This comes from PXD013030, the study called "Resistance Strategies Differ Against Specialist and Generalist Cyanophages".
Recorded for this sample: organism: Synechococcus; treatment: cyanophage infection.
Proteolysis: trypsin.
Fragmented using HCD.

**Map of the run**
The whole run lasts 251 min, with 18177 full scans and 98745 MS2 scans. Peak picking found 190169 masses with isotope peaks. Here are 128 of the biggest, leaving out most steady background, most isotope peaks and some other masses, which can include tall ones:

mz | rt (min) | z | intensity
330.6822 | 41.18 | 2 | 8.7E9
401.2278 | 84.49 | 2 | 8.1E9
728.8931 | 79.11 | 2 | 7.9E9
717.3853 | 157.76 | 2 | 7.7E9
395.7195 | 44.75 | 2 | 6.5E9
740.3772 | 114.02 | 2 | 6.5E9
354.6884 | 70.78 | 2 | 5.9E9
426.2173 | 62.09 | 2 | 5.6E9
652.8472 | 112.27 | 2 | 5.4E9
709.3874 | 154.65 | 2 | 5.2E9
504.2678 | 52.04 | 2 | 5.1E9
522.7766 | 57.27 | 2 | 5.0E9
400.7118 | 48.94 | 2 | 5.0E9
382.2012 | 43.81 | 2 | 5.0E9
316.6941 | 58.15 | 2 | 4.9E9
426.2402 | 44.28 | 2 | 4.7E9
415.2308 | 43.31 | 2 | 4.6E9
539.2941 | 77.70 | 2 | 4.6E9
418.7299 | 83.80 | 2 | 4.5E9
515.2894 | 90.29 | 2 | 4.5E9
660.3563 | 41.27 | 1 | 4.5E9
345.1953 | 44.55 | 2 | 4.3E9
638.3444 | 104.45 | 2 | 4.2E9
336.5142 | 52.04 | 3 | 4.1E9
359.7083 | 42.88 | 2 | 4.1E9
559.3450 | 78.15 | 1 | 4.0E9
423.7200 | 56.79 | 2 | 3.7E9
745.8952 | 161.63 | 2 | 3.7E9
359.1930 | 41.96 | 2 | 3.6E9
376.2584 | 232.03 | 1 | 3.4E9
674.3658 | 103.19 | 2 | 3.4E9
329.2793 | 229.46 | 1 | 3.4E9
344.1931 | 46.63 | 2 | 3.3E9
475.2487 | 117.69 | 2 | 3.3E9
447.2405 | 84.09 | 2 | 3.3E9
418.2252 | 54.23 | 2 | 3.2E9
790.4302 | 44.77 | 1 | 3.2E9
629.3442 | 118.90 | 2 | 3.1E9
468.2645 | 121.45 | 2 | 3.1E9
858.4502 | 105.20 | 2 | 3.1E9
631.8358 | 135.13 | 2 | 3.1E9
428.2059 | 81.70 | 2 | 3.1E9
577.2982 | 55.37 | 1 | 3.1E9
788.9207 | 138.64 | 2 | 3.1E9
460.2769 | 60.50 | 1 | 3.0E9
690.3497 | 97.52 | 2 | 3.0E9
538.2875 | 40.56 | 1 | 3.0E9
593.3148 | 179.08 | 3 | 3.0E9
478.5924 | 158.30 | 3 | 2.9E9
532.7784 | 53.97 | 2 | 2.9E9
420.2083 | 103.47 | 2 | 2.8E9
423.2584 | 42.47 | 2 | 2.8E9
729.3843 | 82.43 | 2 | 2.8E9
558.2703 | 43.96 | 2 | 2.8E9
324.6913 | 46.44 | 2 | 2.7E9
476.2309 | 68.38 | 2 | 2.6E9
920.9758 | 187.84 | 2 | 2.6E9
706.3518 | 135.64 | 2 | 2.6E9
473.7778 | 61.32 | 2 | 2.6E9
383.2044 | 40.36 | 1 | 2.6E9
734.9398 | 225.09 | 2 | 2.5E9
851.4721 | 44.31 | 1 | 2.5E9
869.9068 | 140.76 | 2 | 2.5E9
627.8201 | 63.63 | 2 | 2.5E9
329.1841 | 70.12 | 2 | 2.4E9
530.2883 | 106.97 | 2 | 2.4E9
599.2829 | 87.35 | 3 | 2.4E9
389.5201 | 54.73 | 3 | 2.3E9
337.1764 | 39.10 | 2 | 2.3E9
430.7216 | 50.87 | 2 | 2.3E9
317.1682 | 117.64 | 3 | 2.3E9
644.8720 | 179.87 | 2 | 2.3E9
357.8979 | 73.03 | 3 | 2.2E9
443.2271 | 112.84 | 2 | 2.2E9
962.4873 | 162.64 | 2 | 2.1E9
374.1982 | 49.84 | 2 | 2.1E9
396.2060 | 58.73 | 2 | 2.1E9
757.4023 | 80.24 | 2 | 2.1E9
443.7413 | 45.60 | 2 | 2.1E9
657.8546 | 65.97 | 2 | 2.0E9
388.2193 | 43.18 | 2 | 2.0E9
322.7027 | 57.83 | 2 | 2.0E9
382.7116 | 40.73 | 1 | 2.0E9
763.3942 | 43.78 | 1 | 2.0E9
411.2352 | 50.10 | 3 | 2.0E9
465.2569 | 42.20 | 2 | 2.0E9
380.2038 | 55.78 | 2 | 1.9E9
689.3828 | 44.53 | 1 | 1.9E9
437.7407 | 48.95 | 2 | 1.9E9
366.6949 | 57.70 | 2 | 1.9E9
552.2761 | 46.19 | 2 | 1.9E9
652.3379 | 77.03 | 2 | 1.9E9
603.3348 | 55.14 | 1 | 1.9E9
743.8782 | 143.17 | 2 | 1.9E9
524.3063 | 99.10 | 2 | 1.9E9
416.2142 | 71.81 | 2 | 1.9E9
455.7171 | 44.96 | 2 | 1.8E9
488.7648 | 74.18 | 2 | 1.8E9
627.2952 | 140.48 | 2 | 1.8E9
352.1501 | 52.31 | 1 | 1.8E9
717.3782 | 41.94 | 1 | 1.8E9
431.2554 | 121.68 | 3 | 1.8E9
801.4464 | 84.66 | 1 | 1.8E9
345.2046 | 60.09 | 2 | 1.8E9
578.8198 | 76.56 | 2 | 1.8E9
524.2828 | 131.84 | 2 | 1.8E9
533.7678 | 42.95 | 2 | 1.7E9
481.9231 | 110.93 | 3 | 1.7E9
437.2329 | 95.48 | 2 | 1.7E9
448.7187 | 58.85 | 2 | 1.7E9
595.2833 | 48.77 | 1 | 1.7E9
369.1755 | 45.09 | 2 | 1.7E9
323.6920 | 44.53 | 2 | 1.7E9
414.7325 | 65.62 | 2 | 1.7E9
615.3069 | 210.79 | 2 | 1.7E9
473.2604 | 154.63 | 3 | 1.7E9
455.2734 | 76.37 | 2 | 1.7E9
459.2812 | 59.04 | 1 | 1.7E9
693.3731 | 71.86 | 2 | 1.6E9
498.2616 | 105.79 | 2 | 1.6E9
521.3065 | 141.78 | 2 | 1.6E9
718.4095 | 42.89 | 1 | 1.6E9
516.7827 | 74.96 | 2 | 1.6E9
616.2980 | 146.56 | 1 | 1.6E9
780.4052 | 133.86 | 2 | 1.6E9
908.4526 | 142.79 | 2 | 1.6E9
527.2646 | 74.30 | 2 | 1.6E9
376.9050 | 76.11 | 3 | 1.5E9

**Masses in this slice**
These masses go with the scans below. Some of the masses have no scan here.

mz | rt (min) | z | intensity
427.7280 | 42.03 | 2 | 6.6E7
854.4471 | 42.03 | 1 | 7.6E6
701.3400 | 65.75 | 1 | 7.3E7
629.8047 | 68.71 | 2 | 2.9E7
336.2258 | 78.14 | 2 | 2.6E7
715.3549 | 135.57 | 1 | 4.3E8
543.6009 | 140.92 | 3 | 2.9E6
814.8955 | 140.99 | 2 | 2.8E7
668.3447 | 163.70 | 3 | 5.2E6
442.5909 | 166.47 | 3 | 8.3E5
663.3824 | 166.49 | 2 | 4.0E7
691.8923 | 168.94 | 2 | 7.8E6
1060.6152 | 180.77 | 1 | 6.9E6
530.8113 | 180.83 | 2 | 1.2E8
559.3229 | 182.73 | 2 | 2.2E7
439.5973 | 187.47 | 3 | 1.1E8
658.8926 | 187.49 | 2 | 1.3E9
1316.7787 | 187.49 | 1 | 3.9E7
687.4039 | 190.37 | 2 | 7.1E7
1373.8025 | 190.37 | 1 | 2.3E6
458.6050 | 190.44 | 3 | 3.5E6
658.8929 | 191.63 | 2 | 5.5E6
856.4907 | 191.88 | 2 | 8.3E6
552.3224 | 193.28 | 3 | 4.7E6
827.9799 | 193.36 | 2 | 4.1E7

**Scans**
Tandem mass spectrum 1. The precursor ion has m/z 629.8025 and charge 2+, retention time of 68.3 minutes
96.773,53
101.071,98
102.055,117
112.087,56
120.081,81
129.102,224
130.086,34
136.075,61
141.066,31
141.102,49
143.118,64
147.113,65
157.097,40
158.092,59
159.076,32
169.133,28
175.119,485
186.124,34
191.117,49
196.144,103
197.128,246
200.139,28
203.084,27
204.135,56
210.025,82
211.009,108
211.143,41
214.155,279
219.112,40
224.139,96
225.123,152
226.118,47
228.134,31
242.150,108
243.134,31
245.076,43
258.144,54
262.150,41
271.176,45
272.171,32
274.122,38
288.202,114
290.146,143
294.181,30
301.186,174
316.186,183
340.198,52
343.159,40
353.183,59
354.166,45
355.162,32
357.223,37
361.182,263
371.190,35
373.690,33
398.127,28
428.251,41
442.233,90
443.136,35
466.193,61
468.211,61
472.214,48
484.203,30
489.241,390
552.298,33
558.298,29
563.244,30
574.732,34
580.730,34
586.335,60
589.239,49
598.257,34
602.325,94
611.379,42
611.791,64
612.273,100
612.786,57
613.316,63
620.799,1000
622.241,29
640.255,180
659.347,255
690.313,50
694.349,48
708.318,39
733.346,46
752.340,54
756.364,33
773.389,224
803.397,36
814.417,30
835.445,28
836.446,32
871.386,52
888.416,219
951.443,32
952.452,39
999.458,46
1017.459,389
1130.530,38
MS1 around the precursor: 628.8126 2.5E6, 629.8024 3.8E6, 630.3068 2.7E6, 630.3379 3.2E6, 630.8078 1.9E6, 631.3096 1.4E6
Explained peaks:
175.119  y1 +R
290.146  y2 +D
361.182  y3 +A
489.241  y4 +Q
602.325  y5 +I
659.347  y6 +G
773.389  y7 +N
888.416  y8 +D
1017.459  y9 +E
242.150  b2 +QL
371.190  b3 +E
158.092  y1-NH3
472.214  y4-NH3
756.364  y7-NH3
871.386  y8-NH3
224.139  b2-H2O
225.123  b2-NH3
353.183  b3-H2O
354.166  b3-NH3
468.211  b4-H2O
640.255  b6-NH3
951.443  b9-H2O
101.071  a1
214.155  a2
620.799  p-H2O 2+
243.134  int LE
245.076  int ED
102.055  immonium E
112.087  immonium R-NH3
Likeliest peptide: QLEDNGIQADR (confidence 99%)

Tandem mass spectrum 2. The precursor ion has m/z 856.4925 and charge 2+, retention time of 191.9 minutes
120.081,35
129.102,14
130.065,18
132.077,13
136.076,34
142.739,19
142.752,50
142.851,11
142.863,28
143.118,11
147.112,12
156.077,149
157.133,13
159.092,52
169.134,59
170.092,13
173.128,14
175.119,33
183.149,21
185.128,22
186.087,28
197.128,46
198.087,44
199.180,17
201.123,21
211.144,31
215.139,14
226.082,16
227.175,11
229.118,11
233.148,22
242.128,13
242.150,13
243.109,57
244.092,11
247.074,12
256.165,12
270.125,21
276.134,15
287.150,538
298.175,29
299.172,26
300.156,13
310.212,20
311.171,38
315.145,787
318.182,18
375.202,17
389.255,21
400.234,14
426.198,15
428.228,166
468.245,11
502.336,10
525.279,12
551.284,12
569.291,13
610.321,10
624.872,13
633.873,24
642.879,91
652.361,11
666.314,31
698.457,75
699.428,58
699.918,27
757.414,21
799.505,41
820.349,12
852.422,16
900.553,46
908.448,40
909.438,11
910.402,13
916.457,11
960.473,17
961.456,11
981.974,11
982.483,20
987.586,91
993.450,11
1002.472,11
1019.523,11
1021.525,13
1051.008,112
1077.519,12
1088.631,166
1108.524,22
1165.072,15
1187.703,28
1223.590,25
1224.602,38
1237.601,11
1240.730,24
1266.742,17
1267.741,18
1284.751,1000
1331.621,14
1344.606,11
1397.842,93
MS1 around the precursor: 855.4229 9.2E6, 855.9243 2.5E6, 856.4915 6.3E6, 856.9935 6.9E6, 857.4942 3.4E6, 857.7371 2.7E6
Explained peaks:
175.119  y1 +R
389.255  y3 +TL
502.336  y4 +I
698.457  y6 +PV
799.505  y7 +T
900.553  y8 +T
987.586  y9 +S
1088.631  y10 +T
1187.703  y11 +V
1284.751  y12 +P
642.879  y12 2+
1397.842  y13 +L
699.428  y13 2+
315.145  b2 +[Carbamidomethyl]-AW
428.228  b3 +L
525.279  b4 +P
1266.742  y12-H2O
1267.741  y12-NH3
633.873  y12-H2O 2+
287.150  a2
400.234  a3
169.134  int PV-CO
173.128  int VT-CO
183.149  int LP-CO
197.128  int PV
201.123  int VT
211.144  int LP
215.139  int IT
298.175  int PVT
300.156  int TTP
310.212  int LPV
159.092  immonium W
Likeliest peptide: [Carbamidomethyl]-AWLPVTSTTPVITLR (confidence 70%)

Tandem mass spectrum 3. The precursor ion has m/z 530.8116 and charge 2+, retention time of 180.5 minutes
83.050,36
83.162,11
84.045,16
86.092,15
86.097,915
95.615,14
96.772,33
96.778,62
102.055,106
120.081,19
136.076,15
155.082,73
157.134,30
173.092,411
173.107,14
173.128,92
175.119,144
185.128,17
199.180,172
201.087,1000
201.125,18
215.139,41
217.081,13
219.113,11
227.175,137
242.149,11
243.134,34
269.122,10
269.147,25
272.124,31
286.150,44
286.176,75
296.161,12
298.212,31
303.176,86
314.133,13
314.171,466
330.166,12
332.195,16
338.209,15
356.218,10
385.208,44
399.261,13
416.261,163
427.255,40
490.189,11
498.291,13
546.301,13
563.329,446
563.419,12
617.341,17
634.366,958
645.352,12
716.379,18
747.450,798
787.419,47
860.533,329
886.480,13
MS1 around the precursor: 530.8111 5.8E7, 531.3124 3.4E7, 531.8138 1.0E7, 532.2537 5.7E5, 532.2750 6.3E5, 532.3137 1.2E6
Explained peaks:
175.119  y1 +R
303.176  y2 +Q
416.261  y3 +L
563.329  y4 +F
634.366  y5 +A
747.450  y6 +L
860.533  y7 +I
201.087  b2 +AE
314.171  b3 +I
427.255  b4 +L
498.291  b5 +A
286.150  y2-NH3
546.301  y4-NH3
617.341  y5-NH3
296.161  b3-H2O
173.092  a2
286.176  a3
399.261  a4
157.134  int LA-CO
185.128  int LA
199.180  int IL-CO
215.139  int EI-CO
219.113  int AF
227.175  int IL
242.149  int LQ
243.134  int EI
298.212  int ILA
332.195  int LAF
338.209  int EIL-H2O
356.218  int EIL
84.045  immonium E-H2O
86.097  immonium L/I
102.055  immonium E
120.081  immonium F
Likeliest peptide: AEILAFLQR (confidence 99%)

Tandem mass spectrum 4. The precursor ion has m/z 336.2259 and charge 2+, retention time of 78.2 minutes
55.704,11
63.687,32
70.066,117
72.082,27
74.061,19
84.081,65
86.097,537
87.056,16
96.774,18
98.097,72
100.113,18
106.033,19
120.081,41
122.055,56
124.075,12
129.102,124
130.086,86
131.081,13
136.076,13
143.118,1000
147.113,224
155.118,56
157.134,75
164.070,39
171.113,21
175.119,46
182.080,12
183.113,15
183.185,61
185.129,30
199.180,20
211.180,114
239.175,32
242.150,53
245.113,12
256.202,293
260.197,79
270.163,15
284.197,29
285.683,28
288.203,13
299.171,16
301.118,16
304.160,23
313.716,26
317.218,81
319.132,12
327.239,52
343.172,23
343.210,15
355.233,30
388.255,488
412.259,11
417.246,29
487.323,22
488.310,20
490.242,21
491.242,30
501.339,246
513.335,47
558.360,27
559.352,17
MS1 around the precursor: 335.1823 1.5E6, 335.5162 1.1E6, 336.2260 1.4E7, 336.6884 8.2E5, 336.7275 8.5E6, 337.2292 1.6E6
Explained peaks:
147.113  y1 +K
260.197  y2 +L
317.218  y3 +G
388.255  y4 +A
487.323  y5 +V
558.360  y6 +A
185.129  b2 +LA
284.197  b3 +V
355.233  b4 +A
412.259  b5 +G
129.102  y1-H2O
130.086  y1-NH3
157.134  a2
256.202  a3
327.239  a4
143.118  int AV-CO
171.113  int AV
242.150  int AVA
299.171  int AVAG
72.082  immonium V
84.081  immonium K-NH3
86.097  immonium L/I
Likeliest peptide: LAVAGLK (confidence 75%); VAAIGIK (confidence 20%)

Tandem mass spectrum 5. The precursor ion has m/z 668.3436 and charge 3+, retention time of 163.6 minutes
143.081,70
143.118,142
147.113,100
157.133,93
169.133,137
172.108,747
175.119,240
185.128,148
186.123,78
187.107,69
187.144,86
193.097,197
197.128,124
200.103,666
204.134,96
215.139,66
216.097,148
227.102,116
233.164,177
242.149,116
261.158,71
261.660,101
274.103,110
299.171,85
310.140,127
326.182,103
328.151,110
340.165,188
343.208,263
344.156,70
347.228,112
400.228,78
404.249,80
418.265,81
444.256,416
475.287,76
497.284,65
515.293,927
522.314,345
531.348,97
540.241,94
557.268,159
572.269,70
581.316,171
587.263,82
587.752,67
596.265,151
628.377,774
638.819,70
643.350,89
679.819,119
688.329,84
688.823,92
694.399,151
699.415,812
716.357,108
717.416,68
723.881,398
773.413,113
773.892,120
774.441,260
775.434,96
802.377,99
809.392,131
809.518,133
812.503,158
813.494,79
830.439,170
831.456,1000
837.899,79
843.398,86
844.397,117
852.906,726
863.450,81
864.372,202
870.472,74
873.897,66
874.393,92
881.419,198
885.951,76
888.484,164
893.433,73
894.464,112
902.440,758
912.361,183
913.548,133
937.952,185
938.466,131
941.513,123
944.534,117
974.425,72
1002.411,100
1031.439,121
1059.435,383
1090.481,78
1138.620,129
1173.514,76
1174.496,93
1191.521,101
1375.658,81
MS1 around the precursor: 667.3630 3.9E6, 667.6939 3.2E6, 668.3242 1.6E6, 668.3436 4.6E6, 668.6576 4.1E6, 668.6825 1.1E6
Explained peaks:
175.119  y1 +R
343.208  y3 +PA
172.108  y3 2+
444.256  y4 +T
515.293  y5 +A
628.377  y6 +L
699.415  y7 +A
812.503  y8 +L
913.548  y9 +T
581.316  y11 2+ +PE[Cation:Na]
723.881  y14 2+ +GLD
773.413  y15 2+ +V
830.439  y16 2+ +N
894.464  y17 2+ +Q
216.097  b2 +TN
344.156  b3 +Q
557.268  b5 +NV
1090.481  b10
1191.521  b11 +T
1375.658  b13 +LA
326.182  y3-NH3
497.284  y5-H2O
885.951  y17-NH3 2+
540.241  b5-NH3
1173.514  b11-H2O
1174.496  b11-NH3
Likeliest peptide: TNQNVGLDPETLALATPAR + a sodium ion in place of a proton (+21.982 Da) (site open) (confidence 90%)

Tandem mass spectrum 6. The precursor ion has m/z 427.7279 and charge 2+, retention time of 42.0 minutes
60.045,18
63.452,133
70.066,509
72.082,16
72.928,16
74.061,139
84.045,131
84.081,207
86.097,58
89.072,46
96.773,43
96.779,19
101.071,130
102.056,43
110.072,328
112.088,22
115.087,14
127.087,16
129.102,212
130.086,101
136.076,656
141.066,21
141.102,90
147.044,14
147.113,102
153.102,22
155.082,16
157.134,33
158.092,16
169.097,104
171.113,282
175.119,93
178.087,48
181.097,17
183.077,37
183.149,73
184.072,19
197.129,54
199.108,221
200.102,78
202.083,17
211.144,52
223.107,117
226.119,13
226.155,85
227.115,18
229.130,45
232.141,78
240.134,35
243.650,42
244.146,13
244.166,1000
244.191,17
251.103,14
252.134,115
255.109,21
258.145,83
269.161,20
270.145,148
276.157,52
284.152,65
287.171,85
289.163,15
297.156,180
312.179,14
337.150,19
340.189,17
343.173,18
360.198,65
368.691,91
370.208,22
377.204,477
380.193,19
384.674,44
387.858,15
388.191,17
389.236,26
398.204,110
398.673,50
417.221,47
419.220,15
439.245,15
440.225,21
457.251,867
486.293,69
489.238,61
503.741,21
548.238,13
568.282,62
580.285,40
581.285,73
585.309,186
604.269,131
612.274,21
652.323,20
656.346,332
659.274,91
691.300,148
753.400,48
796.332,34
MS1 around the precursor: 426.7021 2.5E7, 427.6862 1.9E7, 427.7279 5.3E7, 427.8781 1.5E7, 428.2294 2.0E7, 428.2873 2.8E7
Explained peaks:
175.119  y1 +R
232.141  y2 +G
360.198  y3 +Q
457.251  y4 +P
229.130  y4 2+
585.309  y5 +Q
656.346  y6 +A
753.400  y7 +P
377.204  y7 2+
199.108  b2 +TP
270.145  b3 +A
398.204  b4 +Q
158.092  y1-NH3
343.173  y3-NH3
440.225  y4-NH3
568.282  y5-NH3
368.691  y7-NH3 2+
181.097  b2-H2O
252.134  b3-H2O
380.193  b4-H2O
74.061  a1
171.113  a2
370.208  a4
141.102  int PA-CO
169.097  int PA
200.102  int AQ
226.119  int QP
297.156  int PAQ
70.066  immonium P
84.045  immonium Q-NH3
101.071  immonium Q
112.088  immonium R-NH3
Likeliest peptide: TPAQPQGR (confidence 99%)

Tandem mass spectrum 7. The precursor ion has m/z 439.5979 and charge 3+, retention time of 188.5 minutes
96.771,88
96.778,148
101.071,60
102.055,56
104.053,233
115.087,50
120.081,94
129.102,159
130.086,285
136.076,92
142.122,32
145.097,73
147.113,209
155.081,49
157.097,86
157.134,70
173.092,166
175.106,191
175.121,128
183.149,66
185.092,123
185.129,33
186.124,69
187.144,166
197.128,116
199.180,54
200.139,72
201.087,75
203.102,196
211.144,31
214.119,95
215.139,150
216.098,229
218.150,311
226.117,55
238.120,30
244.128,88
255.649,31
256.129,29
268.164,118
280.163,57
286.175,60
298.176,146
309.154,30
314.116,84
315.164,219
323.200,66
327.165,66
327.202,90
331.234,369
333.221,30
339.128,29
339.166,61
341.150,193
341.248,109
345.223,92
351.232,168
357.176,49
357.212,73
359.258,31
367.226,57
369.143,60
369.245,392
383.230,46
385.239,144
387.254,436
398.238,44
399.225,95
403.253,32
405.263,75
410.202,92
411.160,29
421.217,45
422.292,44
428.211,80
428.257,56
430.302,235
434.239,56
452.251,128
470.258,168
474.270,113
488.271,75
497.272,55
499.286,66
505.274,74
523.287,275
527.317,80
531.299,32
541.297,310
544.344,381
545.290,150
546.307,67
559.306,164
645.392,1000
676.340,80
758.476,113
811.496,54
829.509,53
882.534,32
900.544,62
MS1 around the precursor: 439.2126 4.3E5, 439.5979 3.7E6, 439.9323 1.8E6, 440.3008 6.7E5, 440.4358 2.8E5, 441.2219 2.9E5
Explained peaks:
147.113  y1 +K
218.150  y2 +A
331.234  y3 +L
430.302  y4 +V
544.344  y5 +N
645.392  y6 +T
323.200  y6 2+
758.476  y7 +I
829.509  y8 +A
900.544  y9 +A
203.102  b2 +TT
488.271  b5 +LTA
559.306  b6 +A
129.102  y1-H2O
130.086  y1-NH3
200.139  y2-H2O
527.317  y5-NH3
811.496  y8-H2O
882.534  y9-H2O
185.092  b2-H2O
298.176  b3-H2O
399.225  b4-H2O
470.258  b5-H2O
541.297  b6-H2O
175.106  a2
226.117  int TAA-H2O
244.128  int TAA
268.164  int LTA-H2O
286.175  int LTA
315.164  int TNV
327.202  int NVL
357.212  int LTAA
398.238  int NVLA
Likeliest peptide: TTLTAAITNVLAK (confidence 99%)

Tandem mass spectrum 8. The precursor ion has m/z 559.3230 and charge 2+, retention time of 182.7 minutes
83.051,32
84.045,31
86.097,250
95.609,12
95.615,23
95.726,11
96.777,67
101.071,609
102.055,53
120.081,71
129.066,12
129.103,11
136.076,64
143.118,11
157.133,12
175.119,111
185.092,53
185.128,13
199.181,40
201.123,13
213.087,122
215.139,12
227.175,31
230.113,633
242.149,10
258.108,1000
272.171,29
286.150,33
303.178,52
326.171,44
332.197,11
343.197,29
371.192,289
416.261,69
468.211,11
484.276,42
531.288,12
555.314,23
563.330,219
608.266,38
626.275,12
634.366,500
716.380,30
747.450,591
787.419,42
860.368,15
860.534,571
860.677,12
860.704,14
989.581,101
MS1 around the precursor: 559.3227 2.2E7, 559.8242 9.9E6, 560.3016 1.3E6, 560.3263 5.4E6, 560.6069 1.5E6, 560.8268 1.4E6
Against scan 3, this peptide measures about 57.02 Da heavier. The peaks in common include scan 3's y1, y2, y3, y4, y5, y6 and y7. Shifted by that mass: scan 3's b2 to 258.108, b3 to 371.192, b4 to 484.276, b5 to 555.314.
Explained peaks:
175.119  y1 +R
303.178  y2 +Q
416.261  y3 +L
563.330  y4 +F
634.366  y5 +A
747.450  y6 +L
860.534  y7 +I
989.581  y8 +E
129.066  b1 +[Carbamidomethyl]-A
258.108  b2 +E
371.192  b3 +I
484.276  b4 +L
555.314  b5 +A
286.150  y2-NH3
101.071  a1
230.113  a2
343.197  a3
157.133  int LA-CO
185.128  int LA
199.181  int IL-CO
227.175  int IL
242.149  int LQ
332.197  int LAF
84.045  immonium E-H2O
86.097  immonium L/I
102.055  immonium E
120.081  immonium F
Likeliest peptide: [Carbamidomethyl]-AEILAFLQR (confidence 85%)

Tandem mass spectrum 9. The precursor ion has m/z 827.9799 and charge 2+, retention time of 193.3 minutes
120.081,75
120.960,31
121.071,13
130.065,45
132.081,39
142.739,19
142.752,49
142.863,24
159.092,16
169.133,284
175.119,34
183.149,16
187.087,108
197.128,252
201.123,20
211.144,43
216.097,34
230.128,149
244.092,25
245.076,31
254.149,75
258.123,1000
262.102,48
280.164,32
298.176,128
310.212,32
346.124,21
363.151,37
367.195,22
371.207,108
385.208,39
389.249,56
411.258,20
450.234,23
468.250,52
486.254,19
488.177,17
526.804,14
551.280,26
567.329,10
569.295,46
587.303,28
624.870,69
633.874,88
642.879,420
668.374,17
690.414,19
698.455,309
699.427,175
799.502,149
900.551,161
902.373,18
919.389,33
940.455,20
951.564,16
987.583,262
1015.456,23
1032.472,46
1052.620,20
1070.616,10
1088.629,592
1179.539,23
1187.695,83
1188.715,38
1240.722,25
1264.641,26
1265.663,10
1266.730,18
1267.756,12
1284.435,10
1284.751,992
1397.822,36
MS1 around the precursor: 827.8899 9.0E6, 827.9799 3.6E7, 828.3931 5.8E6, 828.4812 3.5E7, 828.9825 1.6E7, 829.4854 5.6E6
Explained peaks:
175.119  y1 +R
389.249  y3 +TL
698.455  y6 +PVI
799.502  y7 +T
900.551  y8 +T
987.583  y9 +S
1088.629  y10 +T
1187.695  y11 +V
1284.751  y12 +P
642.879  y12 2+
1397.822  y13 +L
699.427  y13 2+
258.123  b2 +AW
371.207  b3 +L
567.329  b5 +PV
668.374  b6 +T
1070.616  y10-H2O
633.874  y12-H2O 2+
690.414  y13-H2O 2+
230.128  a2
169.133  int PV-CO
183.149  int LP-CO
197.128  int PV
201.123  int VT
211.144  int LP
280.164  int PVT-H2O
298.176  int PVT
310.212  int LPV
385.208  int PVTS
411.258  int LPVT
486.254  int PVTST
587.303  int PVTSTT
159.092  immonium W
Likeliest peptide: AWLPVTSTTPVITLR (confidence 99%)

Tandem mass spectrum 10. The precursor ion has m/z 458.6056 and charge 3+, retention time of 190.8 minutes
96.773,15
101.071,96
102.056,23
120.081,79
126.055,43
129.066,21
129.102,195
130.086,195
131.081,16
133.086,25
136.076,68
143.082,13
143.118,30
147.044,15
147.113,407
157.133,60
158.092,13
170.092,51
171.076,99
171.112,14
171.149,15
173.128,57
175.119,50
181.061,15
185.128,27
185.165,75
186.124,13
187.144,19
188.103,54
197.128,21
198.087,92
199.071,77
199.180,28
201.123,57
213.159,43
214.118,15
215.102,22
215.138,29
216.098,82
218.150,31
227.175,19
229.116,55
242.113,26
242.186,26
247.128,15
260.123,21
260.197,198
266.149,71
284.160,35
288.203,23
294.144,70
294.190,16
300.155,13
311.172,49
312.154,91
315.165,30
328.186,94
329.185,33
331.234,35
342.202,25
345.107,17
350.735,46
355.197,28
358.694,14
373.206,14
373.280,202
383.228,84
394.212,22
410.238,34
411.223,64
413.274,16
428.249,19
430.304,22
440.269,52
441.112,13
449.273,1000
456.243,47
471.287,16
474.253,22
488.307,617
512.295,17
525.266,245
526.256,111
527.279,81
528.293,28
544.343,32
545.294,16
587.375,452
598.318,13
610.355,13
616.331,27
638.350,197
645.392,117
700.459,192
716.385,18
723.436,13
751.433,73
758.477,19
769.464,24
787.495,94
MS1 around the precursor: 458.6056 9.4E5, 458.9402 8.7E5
Relative to scan 7, the neutral mass is about 57.02 Da heavier. Recurring here: scan 7's y1, y2, y3, y4, y5, y6 and y7. Shifted by that mass: that scan's b2 to 260.123, b5 to 545.294, b6 to 616.331.
Explained peaks:
147.113  y1 +K
218.150  y2 +A
331.234  y3 +L
430.304  y4 +V
544.343  y5 +N
645.392  y6 +T
758.477  y7 +I
260.123  b2 +[Carbamidomethyl]-TT
373.206  b3 +L
474.253  b4 +T
545.294  b5 +A
616.331  b6 +A
129.102  y1-H2O
130.086  y1-NH3
201.123  y2-NH3
413.274  y4-NH3
242.113  b2-H2O
355.197  b3-H2O
456.243  b4-H2O
527.279  b5-H2O
598.318  b6-H2O
131.081  a1
Likeliest peptide: [Carbamidomethyl]-TTLTAAITNVLAK (confidence 70%)

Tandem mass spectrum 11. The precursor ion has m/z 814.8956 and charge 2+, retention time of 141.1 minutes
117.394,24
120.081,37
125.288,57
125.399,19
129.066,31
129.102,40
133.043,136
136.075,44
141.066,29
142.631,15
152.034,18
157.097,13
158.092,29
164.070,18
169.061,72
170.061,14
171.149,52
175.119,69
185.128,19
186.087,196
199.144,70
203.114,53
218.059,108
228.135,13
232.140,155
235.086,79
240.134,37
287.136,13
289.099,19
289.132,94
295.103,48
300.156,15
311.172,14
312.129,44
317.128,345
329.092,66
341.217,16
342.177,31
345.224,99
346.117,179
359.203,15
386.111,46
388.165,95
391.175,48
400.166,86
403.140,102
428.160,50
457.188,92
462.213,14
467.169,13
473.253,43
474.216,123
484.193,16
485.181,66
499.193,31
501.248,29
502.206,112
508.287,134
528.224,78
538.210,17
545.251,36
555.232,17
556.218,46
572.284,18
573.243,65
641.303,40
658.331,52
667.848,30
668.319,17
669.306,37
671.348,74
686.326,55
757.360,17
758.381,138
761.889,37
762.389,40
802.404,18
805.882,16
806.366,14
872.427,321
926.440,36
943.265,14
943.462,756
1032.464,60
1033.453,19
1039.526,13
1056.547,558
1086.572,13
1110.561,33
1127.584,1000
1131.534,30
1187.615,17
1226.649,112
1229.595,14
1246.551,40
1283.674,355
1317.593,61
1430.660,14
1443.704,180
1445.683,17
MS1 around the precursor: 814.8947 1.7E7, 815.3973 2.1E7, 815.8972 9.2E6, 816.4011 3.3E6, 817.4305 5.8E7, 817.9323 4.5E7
Explained peaks:
175.119  y1 +R
232.140  y2 +G
345.224  y3 +L
508.287  y4 +Y
671.348  y5 +Y
758.381  y6 +S
872.427  y7 +N
943.462  y8 +A
1056.547  y9 +L
1127.584  y10 +A
1226.649  y11 +V
1283.674  y12 +G
1443.704  y13 +C[Carbamidomethyl]
186.087  b2 +GQ
346.117  b3 +C[Carbamidomethyl]
403.140  b4 +G
502.206  b5 +V
573.243  b6 +A
686.326  b7 +L
757.360  b8 +A
926.440  y8-NH3
1039.526  y9-NH3
1110.561  y10-NH3
169.061  b2-NH3
329.092  b3-NH3
386.111  b4-NH3
484.193  b5-H2O
485.181  b5-NH3
555.232  b6-H2O
556.218  b6-NH3
668.319  b7-H2O
669.306  b7-NH3
158.092  a2
474.216  a5
545.251  a6
658.331  a7
805.882  p-H2O 2+
129.102  int GV-CO
157.097  int GV
185.128  int AL
218.059  int C[Carbamidomethyl]G
228.135  int GVA
289.099  int QC[Carbamidomethyl]
317.128  int C[Carbamidomethyl]GV
341.217  int GVAL
388.165  int C[Carbamidomethyl]GVA
133.043  immonium C(cam)
136.075  immonium Y
Likeliest peptide: GQC[Carbamidomethyl]GVALANSYYLGR (confidence 99%)

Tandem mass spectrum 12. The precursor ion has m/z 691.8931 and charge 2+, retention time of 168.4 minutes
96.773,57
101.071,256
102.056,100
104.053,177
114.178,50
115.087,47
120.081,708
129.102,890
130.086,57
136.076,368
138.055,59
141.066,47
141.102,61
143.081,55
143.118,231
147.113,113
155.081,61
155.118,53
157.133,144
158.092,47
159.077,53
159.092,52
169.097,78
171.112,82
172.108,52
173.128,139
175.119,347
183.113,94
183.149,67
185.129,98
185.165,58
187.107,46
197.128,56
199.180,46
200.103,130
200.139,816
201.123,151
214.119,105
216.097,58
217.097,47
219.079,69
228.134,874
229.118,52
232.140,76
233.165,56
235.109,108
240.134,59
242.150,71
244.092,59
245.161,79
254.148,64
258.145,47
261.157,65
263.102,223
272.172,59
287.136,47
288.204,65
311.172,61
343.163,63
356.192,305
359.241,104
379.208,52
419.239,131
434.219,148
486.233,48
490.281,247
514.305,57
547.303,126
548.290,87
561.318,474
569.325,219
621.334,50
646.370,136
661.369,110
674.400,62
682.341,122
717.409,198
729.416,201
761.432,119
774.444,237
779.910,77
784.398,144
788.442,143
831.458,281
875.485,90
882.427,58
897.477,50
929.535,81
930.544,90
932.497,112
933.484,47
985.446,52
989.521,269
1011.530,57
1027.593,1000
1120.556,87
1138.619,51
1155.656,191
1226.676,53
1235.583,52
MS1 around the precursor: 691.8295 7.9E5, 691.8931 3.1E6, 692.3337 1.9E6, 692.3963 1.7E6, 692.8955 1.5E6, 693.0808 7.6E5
Explained peaks:
175.119  y1 +R
419.239  y3 +PF
548.290  y4 +E
661.369  y5 +L
774.444  y6 +L
930.544  y8 +GV
1027.593  y9 +P
514.305  y9 2+
1155.656  y10 +Q
1226.676  y11 +A
228.134  b2 +[Carbamidomethyl]-VA
356.192  b3 +Q
158.092  y1-NH3
1138.619  y10-NH3
569.325  y10-H2O 2+
129.102  a1
200.139  a2
155.081  int PG
172.108  int AQ-CO
200.103  int AQ
254.148  int PGV
101.071  immonium Q
102.056  immonium E
120.081  immonium F
Likeliest peptide: [Carbamidomethyl]-VAQPGVLLEPFR (confidence 85%)

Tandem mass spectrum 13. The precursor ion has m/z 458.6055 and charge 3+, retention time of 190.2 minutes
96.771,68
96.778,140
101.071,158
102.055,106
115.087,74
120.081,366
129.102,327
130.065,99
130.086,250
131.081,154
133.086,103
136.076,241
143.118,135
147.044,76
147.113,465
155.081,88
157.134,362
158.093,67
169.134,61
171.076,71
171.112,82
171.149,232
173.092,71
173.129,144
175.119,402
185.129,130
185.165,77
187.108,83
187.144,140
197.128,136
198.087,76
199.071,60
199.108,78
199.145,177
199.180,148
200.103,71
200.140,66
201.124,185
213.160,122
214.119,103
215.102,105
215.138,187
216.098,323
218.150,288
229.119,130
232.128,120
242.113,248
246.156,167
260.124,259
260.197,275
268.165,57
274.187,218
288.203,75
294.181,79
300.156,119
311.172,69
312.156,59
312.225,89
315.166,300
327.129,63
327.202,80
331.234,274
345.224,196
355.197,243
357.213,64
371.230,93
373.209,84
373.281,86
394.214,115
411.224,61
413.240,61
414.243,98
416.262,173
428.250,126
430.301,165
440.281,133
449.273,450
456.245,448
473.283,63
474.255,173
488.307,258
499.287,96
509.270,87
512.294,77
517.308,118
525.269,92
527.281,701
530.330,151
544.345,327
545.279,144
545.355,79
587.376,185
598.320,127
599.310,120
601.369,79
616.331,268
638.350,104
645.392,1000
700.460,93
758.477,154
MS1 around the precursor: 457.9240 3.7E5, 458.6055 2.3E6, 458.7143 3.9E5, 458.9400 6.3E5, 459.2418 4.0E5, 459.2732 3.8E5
Compared with scan 7, the neutral mass is about 57.02 Da heavier. Shared peaks include scan 7's y1, y2, y3, y4, y5, y6 and y7. Shifted by that mass: scan 7's b2 to 260.124, b6 to 616.331.
Explained peaks:
147.113  y1 +K
218.150  y2 +A
331.234  y3 +L
430.301  y4 +V
544.345  y5 +N
645.392  y6 +T
758.477  y7 +I
260.124  b2 +[Carbamidomethyl]-TT
373.209  b3 +L
474.255  b4 +T
616.331  b6 +AA
129.102  y1-H2O
130.086  y1-NH3
200.140  y2-H2O
201.124  y2-NH3
371.230  y7-NH3 2+
242.113  b2-H2O
355.197  b3-H2O
456.245  b4-H2O
527.281  b5-H2O
598.320  b6-H2O
131.081  a1
232.128  a2
315.166  int TNV
327.202  int NVL
357.213  int LTAA
428.250  int ITNV
Likeliest peptide: [Carbamidomethyl]-TTLTAAITNVLAK (confidence 70%)

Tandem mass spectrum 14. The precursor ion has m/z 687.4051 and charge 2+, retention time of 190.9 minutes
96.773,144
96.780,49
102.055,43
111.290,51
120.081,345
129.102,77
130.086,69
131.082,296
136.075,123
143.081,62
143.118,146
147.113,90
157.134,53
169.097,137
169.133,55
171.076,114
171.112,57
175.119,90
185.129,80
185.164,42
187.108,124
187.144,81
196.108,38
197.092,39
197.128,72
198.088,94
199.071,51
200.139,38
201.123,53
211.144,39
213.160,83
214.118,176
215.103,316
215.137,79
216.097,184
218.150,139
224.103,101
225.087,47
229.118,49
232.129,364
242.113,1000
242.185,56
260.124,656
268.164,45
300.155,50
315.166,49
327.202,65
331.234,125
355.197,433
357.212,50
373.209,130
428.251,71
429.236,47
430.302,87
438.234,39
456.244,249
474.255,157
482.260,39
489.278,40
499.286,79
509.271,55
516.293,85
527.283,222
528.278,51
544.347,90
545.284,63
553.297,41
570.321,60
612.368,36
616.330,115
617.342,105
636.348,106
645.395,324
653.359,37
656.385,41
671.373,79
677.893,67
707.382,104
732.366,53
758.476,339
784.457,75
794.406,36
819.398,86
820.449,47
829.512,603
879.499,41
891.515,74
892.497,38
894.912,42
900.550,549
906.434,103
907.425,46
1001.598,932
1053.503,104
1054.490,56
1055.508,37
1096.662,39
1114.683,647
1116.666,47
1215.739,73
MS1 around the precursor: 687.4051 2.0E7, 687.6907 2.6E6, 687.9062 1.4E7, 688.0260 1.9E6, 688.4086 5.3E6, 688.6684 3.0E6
Compared with scan 7, this peptide measures about 57.02 Da heavier. The peaks in common include that scan's y2, y3, y4, y5, y6, y7, y8 and y9. Moved by the same mass: that scan's b2 to 260.124, b6 to 616.330.
Explained peaks:
147.113  y1 +K
218.150  y2 +A
331.234  y3 +L
430.302  y4 +V
544.347  y5 +N
645.395  y6 +T
758.476  y7 +I
829.512  y8 +A
900.550  y9 +A
1001.598  y10 +T
1114.683  y11 +L
1215.739  y12 +T
260.124  b2 +[Carbamidomethyl]-TT
373.209  b3 +L
474.255  b4 +T
616.330  b6 +AA
129.102  y1-H2O
130.086  y1-NH3
200.139  y2-H2O
201.123  y2-NH3
1096.662  y11-H2O
242.113  b2-H2O
355.197  b3-H2O
456.244  b4-H2O
527.283  b5-H2O
131.082  a1
232.129  a2
143.081  int AA
157.134  int AI-CO
185.129  int AI
185.164  int VL-CO
187.144  int TL-CO
197.128  int TL-H2O
198.088  int TN-H2O
213.160  int VL
214.118  int NV
215.137  int TL
216.097  int TN
315.166  int TNV
327.202  int NVL
357.212  int LTAA
428.251  int ITNV
Likeliest peptide: [Carbamidomethyl]-TTLTAAITNVLAK (confidence 85%)

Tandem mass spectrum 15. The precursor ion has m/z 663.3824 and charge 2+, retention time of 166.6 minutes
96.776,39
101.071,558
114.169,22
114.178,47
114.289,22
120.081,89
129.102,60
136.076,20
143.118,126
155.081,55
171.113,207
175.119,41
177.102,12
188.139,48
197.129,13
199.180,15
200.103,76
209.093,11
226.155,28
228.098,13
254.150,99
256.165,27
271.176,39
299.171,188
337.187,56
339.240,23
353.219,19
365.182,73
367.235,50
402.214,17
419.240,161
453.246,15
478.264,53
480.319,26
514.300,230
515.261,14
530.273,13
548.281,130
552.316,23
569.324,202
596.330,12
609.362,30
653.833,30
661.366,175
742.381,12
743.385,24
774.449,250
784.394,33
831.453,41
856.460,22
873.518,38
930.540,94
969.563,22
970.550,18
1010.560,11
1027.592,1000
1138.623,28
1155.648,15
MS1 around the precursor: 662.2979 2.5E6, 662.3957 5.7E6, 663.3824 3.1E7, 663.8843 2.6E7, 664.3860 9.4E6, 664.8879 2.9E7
Relative to scan 12, this peptide measures about 57.02 Da lighter. Recurring here: scan 12's y3, y4, y5, y6, y8, y9, y9 2+ and y10. Moved by the same mass: that scan's b2 to 171.113, b3 to 299.171.
Explained peaks:
175.119  y1 +R
419.240  y3 +PF
548.281  y4 +E
661.366  y5 +L
774.449  y6 +L
873.518  y7 +V
930.540  y8 +G
1027.592  y9 +P
514.300  y9 2+
1155.648  y10 +Q
171.113  b2 +VA
299.171  b3 +Q
453.246  b5 +PG
552.316  b6 +V
402.214  y3-NH3
530.273  y4-H2O
1010.560  y9-NH3
1138.623  y10-NH3
569.324  y10-H2O 2+
143.118  a2
271.176  a3
155.081  int PG
200.103  int AQ
254.150  int PGV
367.235  int PGVL
480.319  int PGVLL
609.362  int PGVLLE
101.071  immonium Q
120.081  immonium F
Likeliest peptide: VAQPGVLLEPFR (confidence 99%)

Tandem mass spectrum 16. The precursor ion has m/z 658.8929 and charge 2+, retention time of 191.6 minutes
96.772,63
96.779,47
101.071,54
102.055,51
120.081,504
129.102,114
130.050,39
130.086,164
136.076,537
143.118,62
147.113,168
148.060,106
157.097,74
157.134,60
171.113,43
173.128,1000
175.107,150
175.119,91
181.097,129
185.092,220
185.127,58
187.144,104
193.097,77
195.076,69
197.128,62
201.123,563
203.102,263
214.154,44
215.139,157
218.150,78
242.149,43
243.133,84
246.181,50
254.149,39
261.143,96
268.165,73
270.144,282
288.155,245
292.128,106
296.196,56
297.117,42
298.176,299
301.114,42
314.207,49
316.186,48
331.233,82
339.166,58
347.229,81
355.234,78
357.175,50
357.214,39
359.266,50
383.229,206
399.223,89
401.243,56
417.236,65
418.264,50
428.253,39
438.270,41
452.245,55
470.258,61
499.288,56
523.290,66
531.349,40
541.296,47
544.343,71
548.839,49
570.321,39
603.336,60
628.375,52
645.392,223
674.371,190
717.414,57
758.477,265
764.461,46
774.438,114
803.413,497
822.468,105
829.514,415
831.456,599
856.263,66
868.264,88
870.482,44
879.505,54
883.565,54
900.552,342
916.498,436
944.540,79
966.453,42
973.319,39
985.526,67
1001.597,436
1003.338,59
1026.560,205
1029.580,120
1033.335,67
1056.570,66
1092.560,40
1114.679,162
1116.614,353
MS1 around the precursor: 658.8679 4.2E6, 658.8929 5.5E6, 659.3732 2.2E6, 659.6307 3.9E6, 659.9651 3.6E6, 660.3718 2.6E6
Same neutral mass as scan 7, at another charge, but 3 min later. The peaks in common include that scan's y1, y2, y3, y5, y6, y7, y8 and y9.
Explained peaks:
147.113  y1 +K
218.150  y2 +A
331.233  y3 +L
544.343  y5 +NV
645.392  y6 +T
758.477  y7 +I
829.514  y8 +A
900.552  y9 +A
1001.597  y10 +T
1114.679  y11 +L
203.102  b2 +TT
316.186  b3 +L
417.236  b4 +T
129.102  y1-H2O
130.086  y1-NH3
201.123  y2-NH3
314.207  y3-NH3
548.839  y11-H2O 2+
185.092  b2-H2O
298.176  b3-H2O
399.223  b4-H2O
470.258  b5-H2O
541.296  b6-H2O
175.107  a2
357.214  int LTAA
428.253  int ITNV
Likeliest peptide: TTLTAAITNVLAK (confidence 99%)

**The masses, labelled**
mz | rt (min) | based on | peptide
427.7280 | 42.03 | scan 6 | TPAQPQGR
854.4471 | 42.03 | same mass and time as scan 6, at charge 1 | TPAQPQGR
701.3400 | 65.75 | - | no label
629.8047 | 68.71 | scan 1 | QLEDNGIQADR
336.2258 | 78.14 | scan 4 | LAVAGLK (uncertain)
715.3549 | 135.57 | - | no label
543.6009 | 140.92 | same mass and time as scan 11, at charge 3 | GQC[Carbamidomethyl]GVALANSYYLGR
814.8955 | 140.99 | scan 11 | GQC[Carbamidomethyl]GVALANSYYLGR
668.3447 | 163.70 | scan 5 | TNQNVGLDPETLALATPAR with a sodium ion in place of a proton (+21.982 Da) (unlocalised)
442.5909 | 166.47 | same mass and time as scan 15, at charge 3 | VAQPGVLLEPFR
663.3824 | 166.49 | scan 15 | VAQPGVLLEPFR
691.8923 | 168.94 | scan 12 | [Carbamidomethyl]-VAQPGVLLEPFR
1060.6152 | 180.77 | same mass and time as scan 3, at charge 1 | AEILAFLQR
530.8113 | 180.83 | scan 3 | AEILAFLQR
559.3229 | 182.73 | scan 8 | [Carbamidomethyl]-AEILAFLQR
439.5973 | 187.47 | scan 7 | TTLTAAITNVLAK
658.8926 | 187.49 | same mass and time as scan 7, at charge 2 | TTLTAAITNVLAK
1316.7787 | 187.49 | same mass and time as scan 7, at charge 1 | TTLTAAITNVLAK
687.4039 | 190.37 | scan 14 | [Carbamidomethyl]-TTLTAAITNVLAK
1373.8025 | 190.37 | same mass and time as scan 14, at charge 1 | [Carbamidomethyl]-TTLTAAITNVLAK
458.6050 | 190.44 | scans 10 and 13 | [Carbamidomethyl]-TTLTAAITNVLAK (uncertain)
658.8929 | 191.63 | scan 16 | TTLTAAITNVLAK
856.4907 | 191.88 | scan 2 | [Carbamidomethyl]-AWLPVTSTTPVITLR (uncertain)
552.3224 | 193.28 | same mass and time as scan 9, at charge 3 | AWLPVTSTTPVITLR
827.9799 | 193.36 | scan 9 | AWLPVTSTTPVITLR